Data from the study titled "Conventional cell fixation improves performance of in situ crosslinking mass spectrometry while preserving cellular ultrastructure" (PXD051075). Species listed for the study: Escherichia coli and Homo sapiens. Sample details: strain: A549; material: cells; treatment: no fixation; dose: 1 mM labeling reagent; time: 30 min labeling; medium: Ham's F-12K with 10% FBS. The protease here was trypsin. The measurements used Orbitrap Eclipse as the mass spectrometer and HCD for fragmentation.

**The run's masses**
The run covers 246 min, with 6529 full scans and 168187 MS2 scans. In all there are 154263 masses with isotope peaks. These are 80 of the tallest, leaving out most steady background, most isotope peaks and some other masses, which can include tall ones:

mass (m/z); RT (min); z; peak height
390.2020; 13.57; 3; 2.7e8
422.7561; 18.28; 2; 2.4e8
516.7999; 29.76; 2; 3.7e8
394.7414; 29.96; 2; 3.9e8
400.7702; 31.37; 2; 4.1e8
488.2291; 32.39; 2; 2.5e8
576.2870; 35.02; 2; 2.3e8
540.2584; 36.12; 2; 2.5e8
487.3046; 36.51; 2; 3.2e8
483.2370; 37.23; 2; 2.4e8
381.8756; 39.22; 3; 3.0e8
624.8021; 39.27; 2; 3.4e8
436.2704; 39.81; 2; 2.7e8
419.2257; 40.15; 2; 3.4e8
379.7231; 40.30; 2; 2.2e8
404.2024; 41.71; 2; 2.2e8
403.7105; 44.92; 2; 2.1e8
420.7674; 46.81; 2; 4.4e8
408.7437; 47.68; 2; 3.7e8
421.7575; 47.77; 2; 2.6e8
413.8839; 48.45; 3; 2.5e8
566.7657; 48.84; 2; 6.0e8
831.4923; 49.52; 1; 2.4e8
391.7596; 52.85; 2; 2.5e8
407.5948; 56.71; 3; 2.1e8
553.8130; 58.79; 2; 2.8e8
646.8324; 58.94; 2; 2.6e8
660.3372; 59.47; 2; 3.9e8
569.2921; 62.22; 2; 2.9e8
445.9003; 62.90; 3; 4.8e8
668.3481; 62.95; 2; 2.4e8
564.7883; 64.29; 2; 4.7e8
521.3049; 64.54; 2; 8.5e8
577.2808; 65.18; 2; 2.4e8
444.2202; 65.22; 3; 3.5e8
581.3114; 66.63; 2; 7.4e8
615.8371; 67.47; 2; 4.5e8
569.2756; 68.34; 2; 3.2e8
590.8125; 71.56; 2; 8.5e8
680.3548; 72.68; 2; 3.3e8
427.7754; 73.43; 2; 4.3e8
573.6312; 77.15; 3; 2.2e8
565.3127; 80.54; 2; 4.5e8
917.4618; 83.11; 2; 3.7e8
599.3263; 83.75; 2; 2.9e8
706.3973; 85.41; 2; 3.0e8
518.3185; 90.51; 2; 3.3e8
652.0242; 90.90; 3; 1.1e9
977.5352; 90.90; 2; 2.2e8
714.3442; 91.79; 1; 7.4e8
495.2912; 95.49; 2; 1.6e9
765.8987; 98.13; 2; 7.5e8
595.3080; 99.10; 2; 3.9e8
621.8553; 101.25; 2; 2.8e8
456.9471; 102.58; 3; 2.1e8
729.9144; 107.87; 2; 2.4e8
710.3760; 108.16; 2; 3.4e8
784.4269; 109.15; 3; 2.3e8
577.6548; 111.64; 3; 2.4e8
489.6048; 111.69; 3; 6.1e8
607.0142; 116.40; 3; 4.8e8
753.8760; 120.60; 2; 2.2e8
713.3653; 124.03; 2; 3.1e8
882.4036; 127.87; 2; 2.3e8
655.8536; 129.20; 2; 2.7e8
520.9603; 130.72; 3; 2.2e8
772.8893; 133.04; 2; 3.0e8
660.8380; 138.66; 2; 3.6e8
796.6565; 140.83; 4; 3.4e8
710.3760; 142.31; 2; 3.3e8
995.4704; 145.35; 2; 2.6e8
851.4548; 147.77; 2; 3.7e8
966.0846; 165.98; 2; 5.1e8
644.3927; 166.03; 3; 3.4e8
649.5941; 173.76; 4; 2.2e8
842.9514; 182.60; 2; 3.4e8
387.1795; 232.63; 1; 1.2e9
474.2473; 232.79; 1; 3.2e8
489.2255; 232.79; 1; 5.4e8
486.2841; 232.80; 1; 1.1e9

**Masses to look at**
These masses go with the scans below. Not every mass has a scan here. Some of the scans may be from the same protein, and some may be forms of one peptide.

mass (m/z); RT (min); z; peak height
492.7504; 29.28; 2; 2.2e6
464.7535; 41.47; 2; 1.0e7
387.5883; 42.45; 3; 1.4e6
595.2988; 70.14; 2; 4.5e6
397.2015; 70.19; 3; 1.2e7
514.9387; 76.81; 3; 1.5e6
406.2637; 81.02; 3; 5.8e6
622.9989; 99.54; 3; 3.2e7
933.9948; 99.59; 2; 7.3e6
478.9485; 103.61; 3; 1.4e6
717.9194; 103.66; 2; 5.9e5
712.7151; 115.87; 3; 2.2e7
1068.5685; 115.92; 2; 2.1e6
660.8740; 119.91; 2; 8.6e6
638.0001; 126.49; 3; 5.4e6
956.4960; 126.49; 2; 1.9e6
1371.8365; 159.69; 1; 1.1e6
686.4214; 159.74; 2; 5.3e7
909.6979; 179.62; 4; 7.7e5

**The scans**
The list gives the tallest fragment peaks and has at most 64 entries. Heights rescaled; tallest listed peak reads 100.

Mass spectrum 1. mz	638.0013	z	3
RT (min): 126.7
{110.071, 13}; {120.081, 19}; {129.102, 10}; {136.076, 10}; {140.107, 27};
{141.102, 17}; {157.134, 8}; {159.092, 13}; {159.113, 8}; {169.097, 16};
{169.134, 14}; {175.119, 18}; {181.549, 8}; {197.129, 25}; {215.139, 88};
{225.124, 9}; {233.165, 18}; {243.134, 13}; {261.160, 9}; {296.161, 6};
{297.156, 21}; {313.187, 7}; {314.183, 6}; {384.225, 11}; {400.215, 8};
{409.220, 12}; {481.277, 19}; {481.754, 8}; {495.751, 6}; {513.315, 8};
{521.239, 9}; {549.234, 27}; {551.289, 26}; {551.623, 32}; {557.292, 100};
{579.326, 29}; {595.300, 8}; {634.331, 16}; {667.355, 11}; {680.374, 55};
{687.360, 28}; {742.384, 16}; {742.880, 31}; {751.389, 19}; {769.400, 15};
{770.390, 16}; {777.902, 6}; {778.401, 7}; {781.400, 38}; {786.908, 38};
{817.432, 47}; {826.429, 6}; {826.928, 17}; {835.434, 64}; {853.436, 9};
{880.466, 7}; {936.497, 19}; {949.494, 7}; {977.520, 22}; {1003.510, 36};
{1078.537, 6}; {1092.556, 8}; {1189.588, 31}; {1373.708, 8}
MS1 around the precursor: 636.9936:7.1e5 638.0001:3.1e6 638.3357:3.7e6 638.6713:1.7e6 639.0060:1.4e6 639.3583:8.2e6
Ion assignments: 175.119 -> y_1 +R, 579.326 -> y_5, 680.374 -> y_6 +T, 817.432 -> y_7 +H, 409.220 -> y_7++, 1003.510 -> y_8 +W, 1189.588 -> y_9 +W, 595.300 -> y_9++, 1373.708 -> y_10 +K(+56.03), 687.360 -> y_10++, 751.389 -> y_11++ +Q, 786.908 -> y_12++ +A, 835.434 -> y_13++ +P, 557.292 -> y_13+++, 243.134 -> b_2 +EL, 400.215 -> y_7-H2O++, 742.384 -> y_11-H2O++, 742.880 -> y_11-NH3++, 777.902 -> y_12-H2O++, 778.401 -> y_12-NH3++, 826.429 -> y_13-H2O++, 826.928 -> y_13-NH3++, 225.124 -> b_2-H2O, 1078.537 -> b_8-NH3, 215.139 -> a_2, 141.102 -> internal PA-CO, 169.097 -> internal PA, 297.156 -> internal PAQ, 313.187 -> internal QK(+56.03), 384.225 -> internal AQK(+56.03), 481.277 -> internal PAQK(+56.03), 667.355 -> internal PAQK(+56.03)W, 853.436 -> internal PAQK(+56.03)WW, 110.071 -> imm(H), 136.076 -> imm(Y), 159.092 -> imm(W)
Proposed sequence: ELPAQK(+56.03)WWHTGALYR
Probability correct: 90%
Source protein: Amino acid transporter heavy chain SLC3A2 (SLC3A2, P08195)

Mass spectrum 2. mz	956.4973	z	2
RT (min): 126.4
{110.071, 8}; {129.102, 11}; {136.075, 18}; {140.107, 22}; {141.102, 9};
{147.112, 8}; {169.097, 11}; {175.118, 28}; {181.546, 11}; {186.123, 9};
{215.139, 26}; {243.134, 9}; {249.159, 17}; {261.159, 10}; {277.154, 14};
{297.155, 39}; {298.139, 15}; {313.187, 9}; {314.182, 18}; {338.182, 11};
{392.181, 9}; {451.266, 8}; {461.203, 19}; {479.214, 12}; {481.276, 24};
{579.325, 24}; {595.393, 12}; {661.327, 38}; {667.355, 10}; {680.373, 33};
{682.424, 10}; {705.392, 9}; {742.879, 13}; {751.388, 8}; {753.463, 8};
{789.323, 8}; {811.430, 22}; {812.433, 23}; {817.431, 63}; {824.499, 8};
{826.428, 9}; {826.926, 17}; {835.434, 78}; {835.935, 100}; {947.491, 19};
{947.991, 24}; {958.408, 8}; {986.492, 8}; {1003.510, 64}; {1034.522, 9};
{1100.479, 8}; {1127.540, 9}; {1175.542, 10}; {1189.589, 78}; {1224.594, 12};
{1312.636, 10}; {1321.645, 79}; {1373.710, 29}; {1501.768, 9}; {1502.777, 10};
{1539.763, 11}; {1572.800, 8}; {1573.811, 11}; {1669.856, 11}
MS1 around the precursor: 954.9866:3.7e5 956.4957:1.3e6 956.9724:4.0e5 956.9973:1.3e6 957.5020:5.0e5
Same neutral mass as scan 1, in a different charge state and at about the same time. The peaks in common include scan 1's y_5, y_6, y_7, y_8, y_9, y_10, y_11++ and y_13++.
Ion assignments: 175.118 -> y_1 +R, 338.182 -> y_2 +Y, 451.266 -> y_3 +L, 579.325 -> y_5 +GA, 680.373 -> y_6 +T, 817.431 -> y_7 +H, 1003.510 -> y_8 +W, 1189.589 -> y_9 +W, 1373.710 -> y_10 +K(+56.03), 1501.768 -> y_11 +Q, 751.388 -> y_11++, 1572.800 -> y_12 +A, 1669.856 -> y_13 +P, 835.434 -> y_13++, 243.134 -> b_2 +EL, 986.492 -> y_8-NH3, 742.879 -> y_11-NH3++, 826.428 -> y_13-H2O++, 826.926 -> y_13-NH3++, 705.392 -> b_6-H2O, 215.139 -> a_2, 947.491 -> parent-H2O++, 947.991 -> parent-NH3++, 141.102 -> internal PA-CO, 169.097 -> internal PA, 249.159 -> internal LY-CO, 277.154 -> internal LY, 297.155 -> internal PAQ, 313.187 -> internal QK(+56.03), 481.276 -> internal PAQK(+56.03), 667.355 -> internal PAQK(+56.03)W, 110.071 -> imm(H), 136.075 -> imm(Y), 835.935 -> y_13++ 13C, 1502.777 -> y_11 13C, 1573.811 -> y_12 13C
Proposed sequence: ELPAQK(+56.03)WWHTGALYR
Probability correct: 90%
Source protein: Amino acid transporter heavy chain SLC3A2 (SLC3A2, P08195)

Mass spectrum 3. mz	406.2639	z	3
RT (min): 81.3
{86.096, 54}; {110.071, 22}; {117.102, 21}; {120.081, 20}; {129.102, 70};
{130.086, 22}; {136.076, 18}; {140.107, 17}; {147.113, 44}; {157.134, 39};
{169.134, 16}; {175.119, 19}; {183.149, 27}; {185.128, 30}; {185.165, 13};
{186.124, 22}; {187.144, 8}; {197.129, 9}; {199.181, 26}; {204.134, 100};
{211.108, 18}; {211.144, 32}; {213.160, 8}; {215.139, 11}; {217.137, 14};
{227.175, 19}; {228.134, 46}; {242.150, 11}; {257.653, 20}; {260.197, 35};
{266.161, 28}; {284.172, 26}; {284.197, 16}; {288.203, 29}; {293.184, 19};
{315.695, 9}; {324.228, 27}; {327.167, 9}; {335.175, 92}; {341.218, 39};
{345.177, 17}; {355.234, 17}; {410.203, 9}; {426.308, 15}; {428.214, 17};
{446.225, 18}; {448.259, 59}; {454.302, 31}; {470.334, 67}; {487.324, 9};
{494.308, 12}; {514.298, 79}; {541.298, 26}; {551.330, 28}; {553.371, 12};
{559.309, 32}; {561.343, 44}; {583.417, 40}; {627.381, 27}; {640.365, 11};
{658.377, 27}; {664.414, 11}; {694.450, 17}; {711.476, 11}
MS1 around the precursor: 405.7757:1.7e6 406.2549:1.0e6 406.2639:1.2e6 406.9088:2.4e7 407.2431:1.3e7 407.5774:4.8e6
Ion assignments: 147.113 -> y_1 +K, 284.172 -> y_2 +H, 494.308 -> y_4 +PI, 551.330 -> y_5 +G, 664.414 -> y_6 +L, 284.197 -> b_2 +VK(+56.03), 341.218 -> b_3 +G, 454.302 -> b_4 +L, 553.371 -> b_5 +V, 129.102 -> y_1-H2O, 130.086 -> y_1-NH3, 266.161 -> y_2-H2O, 426.308 -> a_4, 86.096 -> imm(L/I), 110.071 -> imm(H)
Proposed sequence: VK(+56.03)GLVLGPIHK
Probability correct: 80%
Source protein: Amino acid transporter heavy chain SLC3A2 (SLC3A2, P08195), if the peptide is right

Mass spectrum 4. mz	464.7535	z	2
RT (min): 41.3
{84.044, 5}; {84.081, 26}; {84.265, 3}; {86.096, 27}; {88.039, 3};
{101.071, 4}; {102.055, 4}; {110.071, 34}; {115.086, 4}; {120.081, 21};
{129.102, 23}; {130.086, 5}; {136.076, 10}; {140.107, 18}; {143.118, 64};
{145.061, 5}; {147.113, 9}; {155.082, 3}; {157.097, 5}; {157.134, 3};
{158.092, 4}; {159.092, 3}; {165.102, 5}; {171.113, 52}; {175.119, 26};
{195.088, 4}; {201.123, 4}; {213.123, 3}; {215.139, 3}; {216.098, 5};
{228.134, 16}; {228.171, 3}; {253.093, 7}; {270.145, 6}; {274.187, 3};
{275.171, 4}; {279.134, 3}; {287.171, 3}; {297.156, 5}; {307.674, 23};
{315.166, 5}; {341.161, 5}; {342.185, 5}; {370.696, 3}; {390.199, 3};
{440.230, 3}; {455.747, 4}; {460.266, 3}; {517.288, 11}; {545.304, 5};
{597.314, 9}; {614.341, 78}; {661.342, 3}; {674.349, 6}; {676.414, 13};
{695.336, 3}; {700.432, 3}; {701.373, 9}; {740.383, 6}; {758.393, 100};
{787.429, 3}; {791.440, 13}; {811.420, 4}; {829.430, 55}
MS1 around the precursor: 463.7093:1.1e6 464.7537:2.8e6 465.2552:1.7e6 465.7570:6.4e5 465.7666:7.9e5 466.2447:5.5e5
Ion assignments: 175.119 -> y_1 +R, 274.187 -> y_2 +V, 460.266 -> y_3 +W, 517.288 -> y_4 +G, 614.341 -> y_5 +P, 307.674 -> y_5++, 701.373 -> y_6 +S, 758.393 -> y_7 +G, 829.430 -> y_8 +A, 171.113 -> b_2 +VA, 228.134 -> b_3 +G, 315.166 -> b_4 +S, 158.092 -> y_1-NH3, 597.314 -> y_5-NH3, 342.185 -> y_6-H2O++, 740.383 -> y_7-H2O, 370.696 -> y_7-H2O++, 811.420 -> y_8-H2O, 297.156 -> b_4-H2O, 143.118 -> a_2, 287.171 -> a_4, 455.747 -> parent-H2O++, 145.061 -> internal GS, 155.082 -> internal PG, 216.098 -> internal AGS, 341.161 -> internal PGW, 440.230 -> internal PGWV, 159.092 -> imm(W)
Proposed sequence: VAGSPGWVR
Probability correct: 99%
Source protein: Amino acid transporter heavy chain SLC3A2 (SLC3A2, P08195)

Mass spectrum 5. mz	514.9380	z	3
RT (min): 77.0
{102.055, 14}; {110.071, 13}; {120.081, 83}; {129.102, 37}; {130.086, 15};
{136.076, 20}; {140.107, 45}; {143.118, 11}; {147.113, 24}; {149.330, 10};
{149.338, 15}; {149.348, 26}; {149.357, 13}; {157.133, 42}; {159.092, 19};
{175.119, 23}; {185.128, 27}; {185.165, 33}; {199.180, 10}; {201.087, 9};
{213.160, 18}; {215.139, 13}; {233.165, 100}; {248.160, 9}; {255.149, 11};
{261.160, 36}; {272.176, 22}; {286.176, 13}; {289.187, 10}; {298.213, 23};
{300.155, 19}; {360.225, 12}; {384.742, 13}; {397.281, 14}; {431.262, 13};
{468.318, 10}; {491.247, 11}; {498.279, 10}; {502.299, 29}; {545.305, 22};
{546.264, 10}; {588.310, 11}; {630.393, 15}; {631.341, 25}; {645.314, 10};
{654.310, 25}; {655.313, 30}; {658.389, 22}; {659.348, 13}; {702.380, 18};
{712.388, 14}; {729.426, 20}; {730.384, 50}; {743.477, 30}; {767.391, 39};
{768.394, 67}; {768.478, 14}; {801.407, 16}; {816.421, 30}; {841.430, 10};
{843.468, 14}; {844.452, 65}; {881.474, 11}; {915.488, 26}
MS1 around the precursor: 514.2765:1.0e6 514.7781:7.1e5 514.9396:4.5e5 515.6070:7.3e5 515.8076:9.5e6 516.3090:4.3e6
Ion assignments: 147.113 -> y_1 +K, 289.187 -> y_3 +AA, 360.225 -> y_4 +A, 431.262 -> y_5 +A, 502.299 -> y_6 +A, 631.341 -> y_7 +E, 702.380 -> y_8 +A, 298.213 -> b_2 +IK(+56.03), 397.281 -> b_3 +V, 468.318 -> b_4 +A, 712.388 -> b_6 +ED, 841.430 -> b_7 +E, 129.102 -> y_1-H2O, 130.086 -> y_1-NH3, 102.055 -> imm(E)
Proposed sequence: IK(+56.03)VAEDEAEAAAAAK
Probability correct: 40%
Source protein: Amino acid transporter heavy chain SLC3A2 (SLC3A2, P08195), if the peptide is right

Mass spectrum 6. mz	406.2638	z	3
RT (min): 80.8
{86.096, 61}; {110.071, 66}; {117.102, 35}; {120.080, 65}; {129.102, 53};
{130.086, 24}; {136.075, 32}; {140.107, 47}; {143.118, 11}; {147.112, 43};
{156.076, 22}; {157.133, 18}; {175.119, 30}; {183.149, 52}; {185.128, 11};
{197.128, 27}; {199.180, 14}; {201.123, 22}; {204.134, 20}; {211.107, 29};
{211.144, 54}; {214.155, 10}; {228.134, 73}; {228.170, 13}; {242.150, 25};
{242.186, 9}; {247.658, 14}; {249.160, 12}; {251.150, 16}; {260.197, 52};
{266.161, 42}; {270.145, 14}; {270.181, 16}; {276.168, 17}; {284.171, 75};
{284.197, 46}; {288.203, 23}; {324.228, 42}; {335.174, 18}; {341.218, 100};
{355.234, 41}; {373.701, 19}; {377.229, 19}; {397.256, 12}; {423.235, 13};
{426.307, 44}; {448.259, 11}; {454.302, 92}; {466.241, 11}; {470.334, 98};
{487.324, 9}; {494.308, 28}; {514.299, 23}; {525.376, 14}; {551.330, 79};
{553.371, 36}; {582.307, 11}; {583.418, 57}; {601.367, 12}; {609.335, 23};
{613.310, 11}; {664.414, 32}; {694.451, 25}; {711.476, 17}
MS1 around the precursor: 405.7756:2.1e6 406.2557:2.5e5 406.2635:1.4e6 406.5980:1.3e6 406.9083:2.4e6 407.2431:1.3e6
Ion assignments: 147.112 -> y_1 +K, 284.171 -> y_2 +H, 397.256 -> y_3 +I, 494.308 -> y_4 +P, 247.658 -> y_4++, 551.330 -> y_5 +G, 276.168 -> y_5++, 664.414 -> y_6 +L, 284.197 -> b_2 +VK(+56.03), 341.218 -> b_3 +G, 454.302 -> b_4 +L, 553.371 -> b_5 +V, 129.102 -> y_1-H2O, 130.086 -> y_1-NH3, 266.161 -> y_2-H2O, 426.307 -> a_4, 525.376 -> a_5, 270.181 -> internal GLV, 355.234 -> internal K(+56.03)GL, 86.096 -> imm(L/I), 110.071 -> imm(H)
Proposed sequence: VK(+56.03)GLVLGPIHK
Probability correct: 25%
Source protein: Amino acid transporter heavy chain SLC3A2 (SLC3A2, P08195), if the peptide is right

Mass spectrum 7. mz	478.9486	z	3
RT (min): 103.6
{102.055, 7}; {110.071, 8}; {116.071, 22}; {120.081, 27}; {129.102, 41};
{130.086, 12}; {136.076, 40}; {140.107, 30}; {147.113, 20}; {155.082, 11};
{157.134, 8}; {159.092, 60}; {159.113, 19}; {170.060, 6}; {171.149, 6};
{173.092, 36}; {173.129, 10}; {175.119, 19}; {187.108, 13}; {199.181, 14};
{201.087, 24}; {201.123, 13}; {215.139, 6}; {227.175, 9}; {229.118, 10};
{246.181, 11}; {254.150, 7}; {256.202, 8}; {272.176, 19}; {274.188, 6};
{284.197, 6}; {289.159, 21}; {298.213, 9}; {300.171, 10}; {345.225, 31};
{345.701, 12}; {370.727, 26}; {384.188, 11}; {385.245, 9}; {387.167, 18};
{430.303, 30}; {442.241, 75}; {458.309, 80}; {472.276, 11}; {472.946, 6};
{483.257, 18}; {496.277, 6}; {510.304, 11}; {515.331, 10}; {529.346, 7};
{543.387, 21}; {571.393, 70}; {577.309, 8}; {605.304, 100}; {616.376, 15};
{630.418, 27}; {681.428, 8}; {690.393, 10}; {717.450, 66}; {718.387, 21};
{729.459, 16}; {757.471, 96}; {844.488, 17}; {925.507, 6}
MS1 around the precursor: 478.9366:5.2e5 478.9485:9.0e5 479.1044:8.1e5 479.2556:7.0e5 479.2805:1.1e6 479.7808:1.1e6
Ion assignments: 147.113 -> y_1 +K, 246.181 -> y_2 +V, 430.303 -> y_3 +K(+56.03), 543.387 -> y_4 +L, 630.418 -> y_5 +S, 717.450 -> y_6 +S, 442.241 -> b_4, 605.304 -> b_5 +Y, 718.387 -> b_6 +L, 129.102 -> y_1-H2O, 130.086 -> y_1-NH3, 577.309 -> a_5, 690.393 -> a_6, 472.946 -> parent-H2O+++, 385.245 -> internal SLK(+56.03), 472.276 -> internal SSLK(+56.03), 136.076 -> imm(Y)
Proposed sequence: GRLDYLSSLK(+56.03)VK
Probability correct: 90%
Source protein: Amino acid transporter heavy chain SLC3A2 (SLC3A2, P08195)

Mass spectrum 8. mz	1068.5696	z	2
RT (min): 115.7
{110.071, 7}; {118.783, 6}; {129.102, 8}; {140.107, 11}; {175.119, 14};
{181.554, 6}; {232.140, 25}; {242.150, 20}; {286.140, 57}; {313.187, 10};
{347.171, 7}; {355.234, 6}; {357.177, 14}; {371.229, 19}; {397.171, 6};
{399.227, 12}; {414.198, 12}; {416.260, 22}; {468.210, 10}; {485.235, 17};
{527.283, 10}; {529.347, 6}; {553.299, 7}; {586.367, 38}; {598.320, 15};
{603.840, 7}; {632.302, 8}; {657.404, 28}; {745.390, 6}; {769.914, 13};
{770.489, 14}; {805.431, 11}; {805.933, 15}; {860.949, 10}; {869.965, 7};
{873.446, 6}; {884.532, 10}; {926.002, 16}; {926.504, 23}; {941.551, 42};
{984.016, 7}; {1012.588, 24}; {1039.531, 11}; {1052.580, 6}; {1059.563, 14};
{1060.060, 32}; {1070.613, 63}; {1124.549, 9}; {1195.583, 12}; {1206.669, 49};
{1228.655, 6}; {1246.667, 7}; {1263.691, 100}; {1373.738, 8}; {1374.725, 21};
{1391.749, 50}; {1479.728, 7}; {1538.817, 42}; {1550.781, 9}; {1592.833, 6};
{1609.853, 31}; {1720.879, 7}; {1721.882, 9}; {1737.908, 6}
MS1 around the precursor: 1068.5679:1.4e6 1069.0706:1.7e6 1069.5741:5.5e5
Ion assignments: 175.119 -> y_1 +R, 232.140 -> y_2 +G, 416.260 -> y_3 +K(+56.03), 529.347 -> y_4 +L, 586.367 -> y_5 +G, 657.404 -> y_6 +A, 770.489 -> y_7 +L, 884.532 -> y_8 +N, 941.551 -> y_9 +G, 1012.588 -> y_10 +A, 1206.669 -> y_12 +HG, 603.840 -> y_12++, 1263.691 -> y_13 +G, 1391.749 -> y_14 +Q, 1538.817 -> y_15 +F, 769.914 -> y_15++, 1609.853 -> y_16 +A, 805.431 -> y_16++, 1737.908 -> y_17 +Q, 926.002 -> y_18++ +L, 286.140 -> b_3 +IGD, 399.227 -> b_4 +L, 527.283 -> b_5 +Q, 598.320 -> b_6 +A, 745.390 -> b_7 +F, 873.446 -> b_8 +Q, 1124.549 -> b_11 +GHG, 1195.583 -> b_12 +A, 1479.728 -> b_15 +GNL, 1550.781 -> b_16 +A, 1720.879 -> b_18 +GL, 860.949 -> b_18++, 1052.580 -> y_11-NH3, 1246.667 -> y_13-NH3, 1374.725 -> y_14-NH3, 1592.833 -> y_16-NH3, 371.229 -> a_4, 1059.563 -> parent-H2O++, 1060.060 -> parent-NH3++, 242.150 -> internal LQ, 313.187 -> internal LQA, 347.171 -> internal QAF, 355.234 -> internal GLK(+56.03), 357.177 -> internal DLQ, 414.198 -> internal GDLQ, 110.071 -> imm(H), 805.933 -> y_16++ 13C, 926.504 -> y_18++ 13C, 1721.882 -> b_18 13C
Proposed sequence: IGDLQAFQGHGAGNLAGLK(+56.03)GR
Probability correct: 90%
Source protein: Amino acid transporter heavy chain SLC3A2 (SLC3A2, P08195)

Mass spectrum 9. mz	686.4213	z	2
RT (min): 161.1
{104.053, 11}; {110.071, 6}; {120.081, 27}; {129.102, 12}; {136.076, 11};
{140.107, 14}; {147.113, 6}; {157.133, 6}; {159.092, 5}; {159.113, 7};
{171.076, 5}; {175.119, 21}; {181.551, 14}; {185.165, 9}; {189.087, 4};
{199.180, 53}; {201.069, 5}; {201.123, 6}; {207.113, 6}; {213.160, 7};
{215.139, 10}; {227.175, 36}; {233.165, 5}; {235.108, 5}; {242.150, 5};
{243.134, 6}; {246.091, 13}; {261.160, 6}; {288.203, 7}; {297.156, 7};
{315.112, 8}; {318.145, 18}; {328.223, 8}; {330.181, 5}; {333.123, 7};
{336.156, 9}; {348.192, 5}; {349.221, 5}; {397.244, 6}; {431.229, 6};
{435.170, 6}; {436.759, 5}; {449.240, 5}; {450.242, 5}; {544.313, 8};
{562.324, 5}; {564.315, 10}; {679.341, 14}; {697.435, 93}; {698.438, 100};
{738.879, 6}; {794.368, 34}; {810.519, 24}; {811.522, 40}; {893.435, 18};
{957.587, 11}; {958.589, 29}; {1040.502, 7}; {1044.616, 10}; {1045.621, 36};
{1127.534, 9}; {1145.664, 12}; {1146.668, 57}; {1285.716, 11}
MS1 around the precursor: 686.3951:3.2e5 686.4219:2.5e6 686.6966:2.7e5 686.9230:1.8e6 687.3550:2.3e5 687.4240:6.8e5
Ion assignments: 175.119 -> y_1 +R, 288.203 -> y_2 +L, 697.435 -> y_6, 349.221 -> y_6++, 810.519 -> y_7 +L, 957.587 -> y_8 +F, 1044.616 -> y_9 +S, 1145.664 -> y_10 +T, 227.175 -> b_2 +LL, 328.223 -> b_3 +T, 562.324 -> b_5 +SF, 397.244 -> b_4-H2O, 544.313 -> b_5-H2O, 199.180 -> a_2, 297.156 -> internal PAQ, 318.145 -> internal TSF-H2O, 330.181 -> internal SFL-H2O, 336.156 -> internal TSF, 348.192 -> internal SFL, 449.240 -> internal LTSF, 120.081 -> imm(F)
Proposed sequence: LLTSFLPAQLLR
Probability correct: 99%
Source protein: Amino acid transporter heavy chain SLC3A2 (SLC3A2, P08195)

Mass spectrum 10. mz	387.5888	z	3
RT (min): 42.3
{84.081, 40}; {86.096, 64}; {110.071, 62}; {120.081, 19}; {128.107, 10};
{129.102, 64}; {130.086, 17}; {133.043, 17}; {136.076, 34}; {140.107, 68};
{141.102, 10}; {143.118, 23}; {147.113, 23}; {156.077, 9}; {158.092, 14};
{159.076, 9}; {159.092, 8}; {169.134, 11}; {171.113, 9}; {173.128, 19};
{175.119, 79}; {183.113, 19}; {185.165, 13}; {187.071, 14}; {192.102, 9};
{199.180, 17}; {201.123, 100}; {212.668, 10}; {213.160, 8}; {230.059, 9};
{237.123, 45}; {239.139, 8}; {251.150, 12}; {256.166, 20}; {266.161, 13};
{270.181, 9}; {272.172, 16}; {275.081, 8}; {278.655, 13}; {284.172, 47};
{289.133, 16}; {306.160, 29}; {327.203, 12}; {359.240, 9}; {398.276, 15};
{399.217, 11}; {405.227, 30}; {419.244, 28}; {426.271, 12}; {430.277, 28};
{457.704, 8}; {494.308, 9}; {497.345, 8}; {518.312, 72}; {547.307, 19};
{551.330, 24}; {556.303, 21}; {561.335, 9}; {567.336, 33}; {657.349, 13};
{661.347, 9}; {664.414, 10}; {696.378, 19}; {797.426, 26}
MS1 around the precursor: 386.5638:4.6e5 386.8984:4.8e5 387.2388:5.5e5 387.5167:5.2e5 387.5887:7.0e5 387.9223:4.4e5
Ion assignments: 147.113 -> y_1 +K, 284.172 -> y_2 +H, 494.308 -> y_4 +PI, 551.330 -> y_5 +G, 664.414 -> y_6 +L, 398.276 -> b_4, 497.345 -> b_5 +V, 129.102 -> y_1-H2O, 130.086 -> y_1-NH3, 266.161 -> y_2-H2O, 430.277 -> y_8-NH3++, 270.181 -> internal GLV, 405.227 -> internal GPIH, 84.081 -> imm(K-NH3), 86.096 -> imm(L/I), 110.071 -> imm(H)
Proposed sequence: VKGLVLGPIHK
Probability correct: 99%
Source protein: Amino acid transporter heavy chain SLC3A2 (SLC3A2, P08195)

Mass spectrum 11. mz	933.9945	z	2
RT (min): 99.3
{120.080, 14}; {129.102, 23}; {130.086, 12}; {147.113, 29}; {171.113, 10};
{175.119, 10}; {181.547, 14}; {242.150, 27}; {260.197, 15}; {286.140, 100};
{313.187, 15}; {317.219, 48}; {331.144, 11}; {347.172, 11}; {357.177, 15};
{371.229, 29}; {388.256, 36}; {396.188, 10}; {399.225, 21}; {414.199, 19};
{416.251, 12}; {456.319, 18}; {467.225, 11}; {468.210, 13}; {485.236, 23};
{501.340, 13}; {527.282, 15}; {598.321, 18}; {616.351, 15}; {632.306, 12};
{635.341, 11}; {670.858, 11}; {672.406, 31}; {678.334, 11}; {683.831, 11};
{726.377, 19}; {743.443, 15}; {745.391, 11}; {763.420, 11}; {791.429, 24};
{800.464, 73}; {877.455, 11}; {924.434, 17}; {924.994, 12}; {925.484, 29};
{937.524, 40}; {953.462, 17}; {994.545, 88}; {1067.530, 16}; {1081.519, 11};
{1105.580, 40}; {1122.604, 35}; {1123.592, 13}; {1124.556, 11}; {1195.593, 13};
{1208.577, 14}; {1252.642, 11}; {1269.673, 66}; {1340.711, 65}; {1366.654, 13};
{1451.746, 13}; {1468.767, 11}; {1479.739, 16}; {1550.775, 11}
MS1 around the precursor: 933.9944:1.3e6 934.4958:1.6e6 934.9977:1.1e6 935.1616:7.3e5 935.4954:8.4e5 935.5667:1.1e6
Compared with scan 8, this peptide measures about 269.15 Da lighter. The peaks in common include scan 8's b_4, b_5, b_6, b_7, b_11, b_12, b_15 and b_16. Moved by the same mass: that scan's y_3 to 147.113 (y_1 here), y_4 to 260.197 (y_2 here), y_5 to 317.219 (y_3 here), y_6 to 388.256 (y_4 here), y_7 to 501.340 (y_5 here).
Ion assignments: 147.113 -> y_1 +K, 260.197 -> y_2 +L, 317.219 -> y_3 +G, 388.256 -> y_4 +A, 501.340 -> y_5 +L, 672.406 -> y_7 +GN, 743.443 -> y_8 +A, 800.464 -> y_9 +G, 937.524 -> y_10 +H, 994.545 -> y_11 +G, 1122.604 -> y_12 +Q, 1269.673 -> y_13 +F, 635.341 -> y_13++, 1340.711 -> y_14 +A, 670.858 -> y_14++, 1468.767 -> y_15 +Q, 791.429 -> y_16++ +L, 877.455 -> y_18++ +GD, 171.113 -> b_2 +IG, 286.140 -> b_3 +D, 399.225 -> b_4 +L, 527.282 -> b_5 +Q, 598.321 -> b_6 +A, 745.391 -> b_7 +F, 1067.530 -> b_10 +QGH, 1124.556 -> b_11 +G, 1195.593 -> b_12 +A, 1366.654 -> b_14 +GN, 683.831 -> b_14++, 1479.739 -> b_15 +L, 1550.775 -> b_16 +A, 129.102 -> y_1-H2O, 130.086 -> y_1-NH3, 371.229 -> y_4-NH3, 1105.580 -> y_12-NH3, 1252.642 -> y_13-NH3, 1451.746 -> y_15-NH3, 726.377 -> y_15-NH3++, 924.994 -> parent-H2O++, 925.484 -> parent-NH3++, 242.150 -> internal LQ, 313.187 -> internal LQA, 347.172 -> internal QAF, 357.177 -> internal DLQ, 414.199 -> internal GDLQ, 120.080 -> imm(F)
Proposed sequence: IGDLQAFQGHGAGNLAGLK
Probability correct: 99%
Source protein: Amino acid transporter heavy chain SLC3A2 (SLC3A2, P08195)

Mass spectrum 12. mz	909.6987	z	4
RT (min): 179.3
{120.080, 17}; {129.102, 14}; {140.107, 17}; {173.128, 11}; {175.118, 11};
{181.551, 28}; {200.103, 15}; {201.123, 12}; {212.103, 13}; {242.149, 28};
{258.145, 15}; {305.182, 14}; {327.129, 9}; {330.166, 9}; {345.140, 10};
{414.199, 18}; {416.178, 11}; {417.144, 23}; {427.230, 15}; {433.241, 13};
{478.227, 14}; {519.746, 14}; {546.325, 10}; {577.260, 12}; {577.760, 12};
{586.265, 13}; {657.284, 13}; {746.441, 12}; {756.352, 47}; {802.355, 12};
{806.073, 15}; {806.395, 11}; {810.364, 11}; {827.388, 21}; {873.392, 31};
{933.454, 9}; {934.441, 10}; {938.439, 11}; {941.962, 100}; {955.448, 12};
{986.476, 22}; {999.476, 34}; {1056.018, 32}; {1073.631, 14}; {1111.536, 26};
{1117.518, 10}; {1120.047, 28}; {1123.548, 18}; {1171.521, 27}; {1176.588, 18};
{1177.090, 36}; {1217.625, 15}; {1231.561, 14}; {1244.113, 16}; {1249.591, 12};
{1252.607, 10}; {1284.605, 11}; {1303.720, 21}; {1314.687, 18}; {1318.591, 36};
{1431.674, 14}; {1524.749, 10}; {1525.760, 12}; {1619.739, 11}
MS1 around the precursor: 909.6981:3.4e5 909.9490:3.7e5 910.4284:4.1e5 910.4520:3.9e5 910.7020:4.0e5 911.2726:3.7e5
Ion assignments: none made
Proposed sequence: unidentified

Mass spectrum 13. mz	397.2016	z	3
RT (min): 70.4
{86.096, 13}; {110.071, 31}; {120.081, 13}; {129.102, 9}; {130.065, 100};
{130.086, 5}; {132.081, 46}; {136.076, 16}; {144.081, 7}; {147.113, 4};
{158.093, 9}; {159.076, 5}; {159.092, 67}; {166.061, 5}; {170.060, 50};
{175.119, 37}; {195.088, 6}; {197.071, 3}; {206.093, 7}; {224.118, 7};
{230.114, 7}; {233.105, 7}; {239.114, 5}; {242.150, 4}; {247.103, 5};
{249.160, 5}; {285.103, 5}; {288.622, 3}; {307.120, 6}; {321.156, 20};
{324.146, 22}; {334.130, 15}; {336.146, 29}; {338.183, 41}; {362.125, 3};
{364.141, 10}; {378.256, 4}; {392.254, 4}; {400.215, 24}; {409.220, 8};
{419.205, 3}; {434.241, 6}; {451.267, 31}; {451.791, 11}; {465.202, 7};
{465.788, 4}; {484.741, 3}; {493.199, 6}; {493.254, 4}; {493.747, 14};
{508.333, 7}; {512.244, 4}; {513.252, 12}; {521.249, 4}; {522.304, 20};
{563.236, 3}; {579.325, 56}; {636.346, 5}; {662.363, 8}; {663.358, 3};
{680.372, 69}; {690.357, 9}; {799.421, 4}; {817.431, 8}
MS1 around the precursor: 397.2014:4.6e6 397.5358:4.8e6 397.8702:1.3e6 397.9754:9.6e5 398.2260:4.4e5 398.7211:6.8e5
Compared with scan 2, the neutral mass is about 722.40 Da lighter. Shared peaks include that scan's y_1, y_2, y_3, y_5, y_6 and y_7.
Ion assignments: 175.119 -> y_1 +R, 338.183 -> y_2 +Y, 451.267 -> y_3 +L, 522.304 -> y_4 +A, 579.325 -> y_5 +G, 680.372 -> y_6 +T, 817.431 -> y_7 +H, 409.220 -> y_7++, 158.093 -> y_1-NH3, 321.156 -> y_2-NH3, 434.241 -> y_3-NH3, 662.363 -> y_6-H2O, 799.421 -> y_7-H2O, 400.215 -> y_7-H2O++, 493.254 -> y_8-H2O++, 493.747 -> y_8-NH3++, 159.076 -> internal TG, 230.114 -> internal TGA, 239.114 -> internal HT, 242.150 -> internal GAL, 324.146 -> internal WH, 86.096 -> imm(L/I), 110.071 -> imm(H), 136.076 -> imm(Y), 159.092 -> imm(W)
Proposed sequence: WWHTGALYR
Probability correct: 99%
Source protein: Amino acid transporter heavy chain SLC3A2 (SLC3A2, P08195)

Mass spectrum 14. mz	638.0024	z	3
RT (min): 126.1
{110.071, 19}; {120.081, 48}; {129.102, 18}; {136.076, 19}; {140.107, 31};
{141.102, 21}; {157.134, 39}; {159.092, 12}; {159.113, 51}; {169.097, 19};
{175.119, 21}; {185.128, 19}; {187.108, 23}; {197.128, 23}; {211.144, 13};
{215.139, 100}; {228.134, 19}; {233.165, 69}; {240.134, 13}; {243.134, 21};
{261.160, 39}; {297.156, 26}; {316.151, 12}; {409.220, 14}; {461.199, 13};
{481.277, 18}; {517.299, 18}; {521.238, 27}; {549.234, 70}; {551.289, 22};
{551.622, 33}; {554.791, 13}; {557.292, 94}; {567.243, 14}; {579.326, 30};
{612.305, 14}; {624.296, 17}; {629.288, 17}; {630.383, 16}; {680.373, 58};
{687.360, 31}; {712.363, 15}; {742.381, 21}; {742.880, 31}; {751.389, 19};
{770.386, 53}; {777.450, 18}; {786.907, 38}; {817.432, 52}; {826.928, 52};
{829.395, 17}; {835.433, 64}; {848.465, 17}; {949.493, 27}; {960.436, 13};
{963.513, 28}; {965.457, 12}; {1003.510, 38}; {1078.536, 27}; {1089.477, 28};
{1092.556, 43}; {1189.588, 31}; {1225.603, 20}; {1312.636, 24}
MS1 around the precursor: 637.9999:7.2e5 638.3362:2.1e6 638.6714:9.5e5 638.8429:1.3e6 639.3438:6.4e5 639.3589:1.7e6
The same precursor as scan 1. The peaks in common include scan 1's y_7++, y_8, y_9, y_10++, y_11++, y_12++, y_13++ and y_13+++.
Ion assignments: 175.119 -> y_1 +R, 579.326 -> y_5, 680.373 -> y_6 +T, 817.432 -> y_7 +H, 409.220 -> y_7++, 1003.510 -> y_8 +W, 1189.588 -> y_9 +W, 687.360 -> y_10++ +K(+56.03), 751.389 -> y_11++ +Q, 786.907 -> y_12++ +A, 835.433 -> y_13++ +P, 557.292 -> y_13+++, 243.134 -> b_2 +EL, 742.381 -> y_11-H2O++, 742.880 -> y_11-NH3++, 826.928 -> y_13-NH3++, 1078.536 -> b_8-NH3, 215.139 -> a_2, 297.156 -> internal PAQ, 481.277 -> internal PAQK(+56.03), 110.071 -> imm(H), 136.076 -> imm(Y), 159.092 -> imm(W)
Proposed sequence: ELPAQK(+56.03)WWHTGALYR
Probability correct: 90%
Source protein: Amino acid transporter heavy chain SLC3A2 (SLC3A2, P08195)

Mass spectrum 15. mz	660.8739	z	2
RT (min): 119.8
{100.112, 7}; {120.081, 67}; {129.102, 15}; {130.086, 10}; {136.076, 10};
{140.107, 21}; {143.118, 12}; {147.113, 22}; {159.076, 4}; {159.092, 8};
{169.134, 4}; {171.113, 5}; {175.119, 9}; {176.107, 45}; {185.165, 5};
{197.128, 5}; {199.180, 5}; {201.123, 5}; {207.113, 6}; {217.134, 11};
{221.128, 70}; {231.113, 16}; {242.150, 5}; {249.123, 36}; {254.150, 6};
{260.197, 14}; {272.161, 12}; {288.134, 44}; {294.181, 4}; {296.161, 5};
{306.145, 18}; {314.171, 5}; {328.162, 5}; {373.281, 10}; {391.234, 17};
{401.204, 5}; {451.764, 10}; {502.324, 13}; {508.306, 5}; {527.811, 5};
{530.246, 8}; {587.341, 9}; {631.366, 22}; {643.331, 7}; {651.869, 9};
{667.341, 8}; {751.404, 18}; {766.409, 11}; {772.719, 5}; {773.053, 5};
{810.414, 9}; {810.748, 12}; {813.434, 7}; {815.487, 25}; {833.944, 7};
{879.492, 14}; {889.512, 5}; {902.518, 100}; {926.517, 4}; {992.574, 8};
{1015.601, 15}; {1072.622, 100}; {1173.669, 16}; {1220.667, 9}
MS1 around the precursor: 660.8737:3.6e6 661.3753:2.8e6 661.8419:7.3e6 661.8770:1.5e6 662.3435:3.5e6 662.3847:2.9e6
Ion assignments: 147.113 -> y_1 +K, 260.197 -> y_2 +L, 373.281 -> y_3 +L, 502.324 -> y_4 +E, 631.366 -> y_5 +E, 815.487 -> y_6 +K(+56.03), 902.518 -> y_7 +S, 451.764 -> y_7++, 1015.601 -> y_8 +L, 508.306 -> y_8++, 1072.622 -> y_9 +G, 1173.669 -> y_10 +T, 587.341 -> y_10++, 249.123 -> b_2 +FT, 306.145 -> b_3 +G, 129.102 -> y_1-H2O, 130.086 -> y_1-NH3, 527.811 -> y_9-H2O++, 231.113 -> b_2-H2O, 288.134 -> b_3-H2O, 221.128 -> a_2, 651.869 -> parent-H2O++, 143.118 -> internal GL-CO, 159.076 -> internal TG, 171.113 -> internal GL, 201.123 -> internal LS, 254.150 -> internal SK(+56.03)-H2O, 272.161 -> internal SK(+56.03), 296.161 -> internal K(+56.03)E-H2O, 314.171 -> internal K(+56.03)E, 401.204 -> internal SK(+56.03)E, 530.246 -> internal SK(+56.03)EE, 120.081 -> imm(F)
Proposed sequence: FTGLSK(+56.03)EELLK
Probability correct: 90%
Source protein: Amino acid transporter heavy chain SLC3A2 (SLC3A2, P08195)

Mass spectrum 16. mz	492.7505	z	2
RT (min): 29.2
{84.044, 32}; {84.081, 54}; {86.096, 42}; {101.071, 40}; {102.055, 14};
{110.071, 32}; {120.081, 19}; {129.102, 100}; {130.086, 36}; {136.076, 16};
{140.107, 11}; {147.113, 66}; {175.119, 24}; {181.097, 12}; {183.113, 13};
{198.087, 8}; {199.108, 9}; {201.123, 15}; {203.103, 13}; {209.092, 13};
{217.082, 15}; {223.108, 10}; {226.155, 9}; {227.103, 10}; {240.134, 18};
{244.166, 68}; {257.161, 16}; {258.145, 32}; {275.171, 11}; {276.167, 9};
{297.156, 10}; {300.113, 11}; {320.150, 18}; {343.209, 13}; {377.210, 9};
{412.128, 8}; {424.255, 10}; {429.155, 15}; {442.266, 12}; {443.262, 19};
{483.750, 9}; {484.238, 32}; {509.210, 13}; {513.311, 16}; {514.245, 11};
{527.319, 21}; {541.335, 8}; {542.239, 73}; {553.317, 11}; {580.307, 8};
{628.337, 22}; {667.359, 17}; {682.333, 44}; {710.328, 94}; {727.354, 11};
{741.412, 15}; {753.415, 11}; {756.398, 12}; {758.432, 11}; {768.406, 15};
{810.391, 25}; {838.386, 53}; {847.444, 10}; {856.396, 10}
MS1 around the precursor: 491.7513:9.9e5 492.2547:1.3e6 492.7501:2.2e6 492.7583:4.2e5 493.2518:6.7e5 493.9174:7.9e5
Ion assignments: 147.113 -> y_1 +K, 275.171 -> y_2 +Q, 443.262 -> y_4 +PA, 300.113 -> b_2 +C(+39.99)R, 429.155 -> b_3 +E, 542.239 -> b_4 +L, 320.150 -> b_5++ +P, 710.328 -> b_6 +A, 838.386 -> b_7 +Q, 129.102 -> y_1-H2O, 130.086 -> y_1-NH3, 257.161 -> y_2-H2O, 258.145 -> y_2-NH3, 412.128 -> b_3-NH3, 514.245 -> a_4, 682.333 -> a_6, 810.391 -> a_7, 484.238 -> parent-NH3++, 297.156 -> internal PAQ, 84.044 -> imm(E-H2O), 84.081 -> imm(K-NH3), 86.096 -> imm(L/I), 101.071 -> imm(Q), 102.055 -> imm(E)
Proposed sequence: C(+39.99)RELPAQK
Probability correct: 75%
Source protein: Amino acid transporter heavy chain SLC3A2 (SLC3A2, P08195), if the peptide is right

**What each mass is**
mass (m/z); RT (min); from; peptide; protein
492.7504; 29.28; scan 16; C(+39.99)RELPAQK (uncertain); SLC3A2, if the peptide is right
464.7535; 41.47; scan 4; VAGSPGWVR; SLC3A2
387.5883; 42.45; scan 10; VKGLVLGPIHK; SLC3A2
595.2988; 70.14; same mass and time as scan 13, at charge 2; WWHTGALYR; SLC3A2
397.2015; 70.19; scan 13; WWHTGALYR; SLC3A2
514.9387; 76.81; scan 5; IK(+56.03)VAEDEAEAAAAAK (only a guess); SLC3A2, if the peptide is right
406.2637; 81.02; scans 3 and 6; VK(+56.03)GLVLGPIHK (uncertain); SLC3A2, if the peptide is right
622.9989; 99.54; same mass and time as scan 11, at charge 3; IGDLQAFQGHGAGNLAGLK; SLC3A2
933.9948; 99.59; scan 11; IGDLQAFQGHGAGNLAGLK; SLC3A2
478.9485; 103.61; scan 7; GRLDYLSSLK(+56.03)VK; SLC3A2
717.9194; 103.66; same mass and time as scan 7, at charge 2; GRLDYLSSLK(+56.03)VK; SLC3A2
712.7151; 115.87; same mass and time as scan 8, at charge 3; IGDLQAFQGHGAGNLAGLK(+56.03)GR; SLC3A2
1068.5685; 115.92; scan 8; IGDLQAFQGHGAGNLAGLK(+56.03)GR; SLC3A2
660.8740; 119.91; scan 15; FTGLSK(+56.03)EELLK; SLC3A2
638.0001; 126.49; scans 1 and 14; ELPAQK(+56.03)WWHTGALYR; SLC3A2
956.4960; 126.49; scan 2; ELPAQK(+56.03)WWHTGALYR; SLC3A2
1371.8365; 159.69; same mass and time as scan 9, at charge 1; LLTSFLPAQLLR; SLC3A2
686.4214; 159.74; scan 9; LLTSFLPAQLLR; SLC3A2
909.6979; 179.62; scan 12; unlabelled; -

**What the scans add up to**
- Scans 1, 2, 4, 7, 8, 9, 10, 11, 13, 14 and 15: 9 peptides of Amino acid transporter heavy chain SLC3A2 (SLC3A2, P08195). These scans cover residues 161-180, 212-266 and 440-451 of its 630 residues. Scans 3, 5, 6 and 16 may belong here too.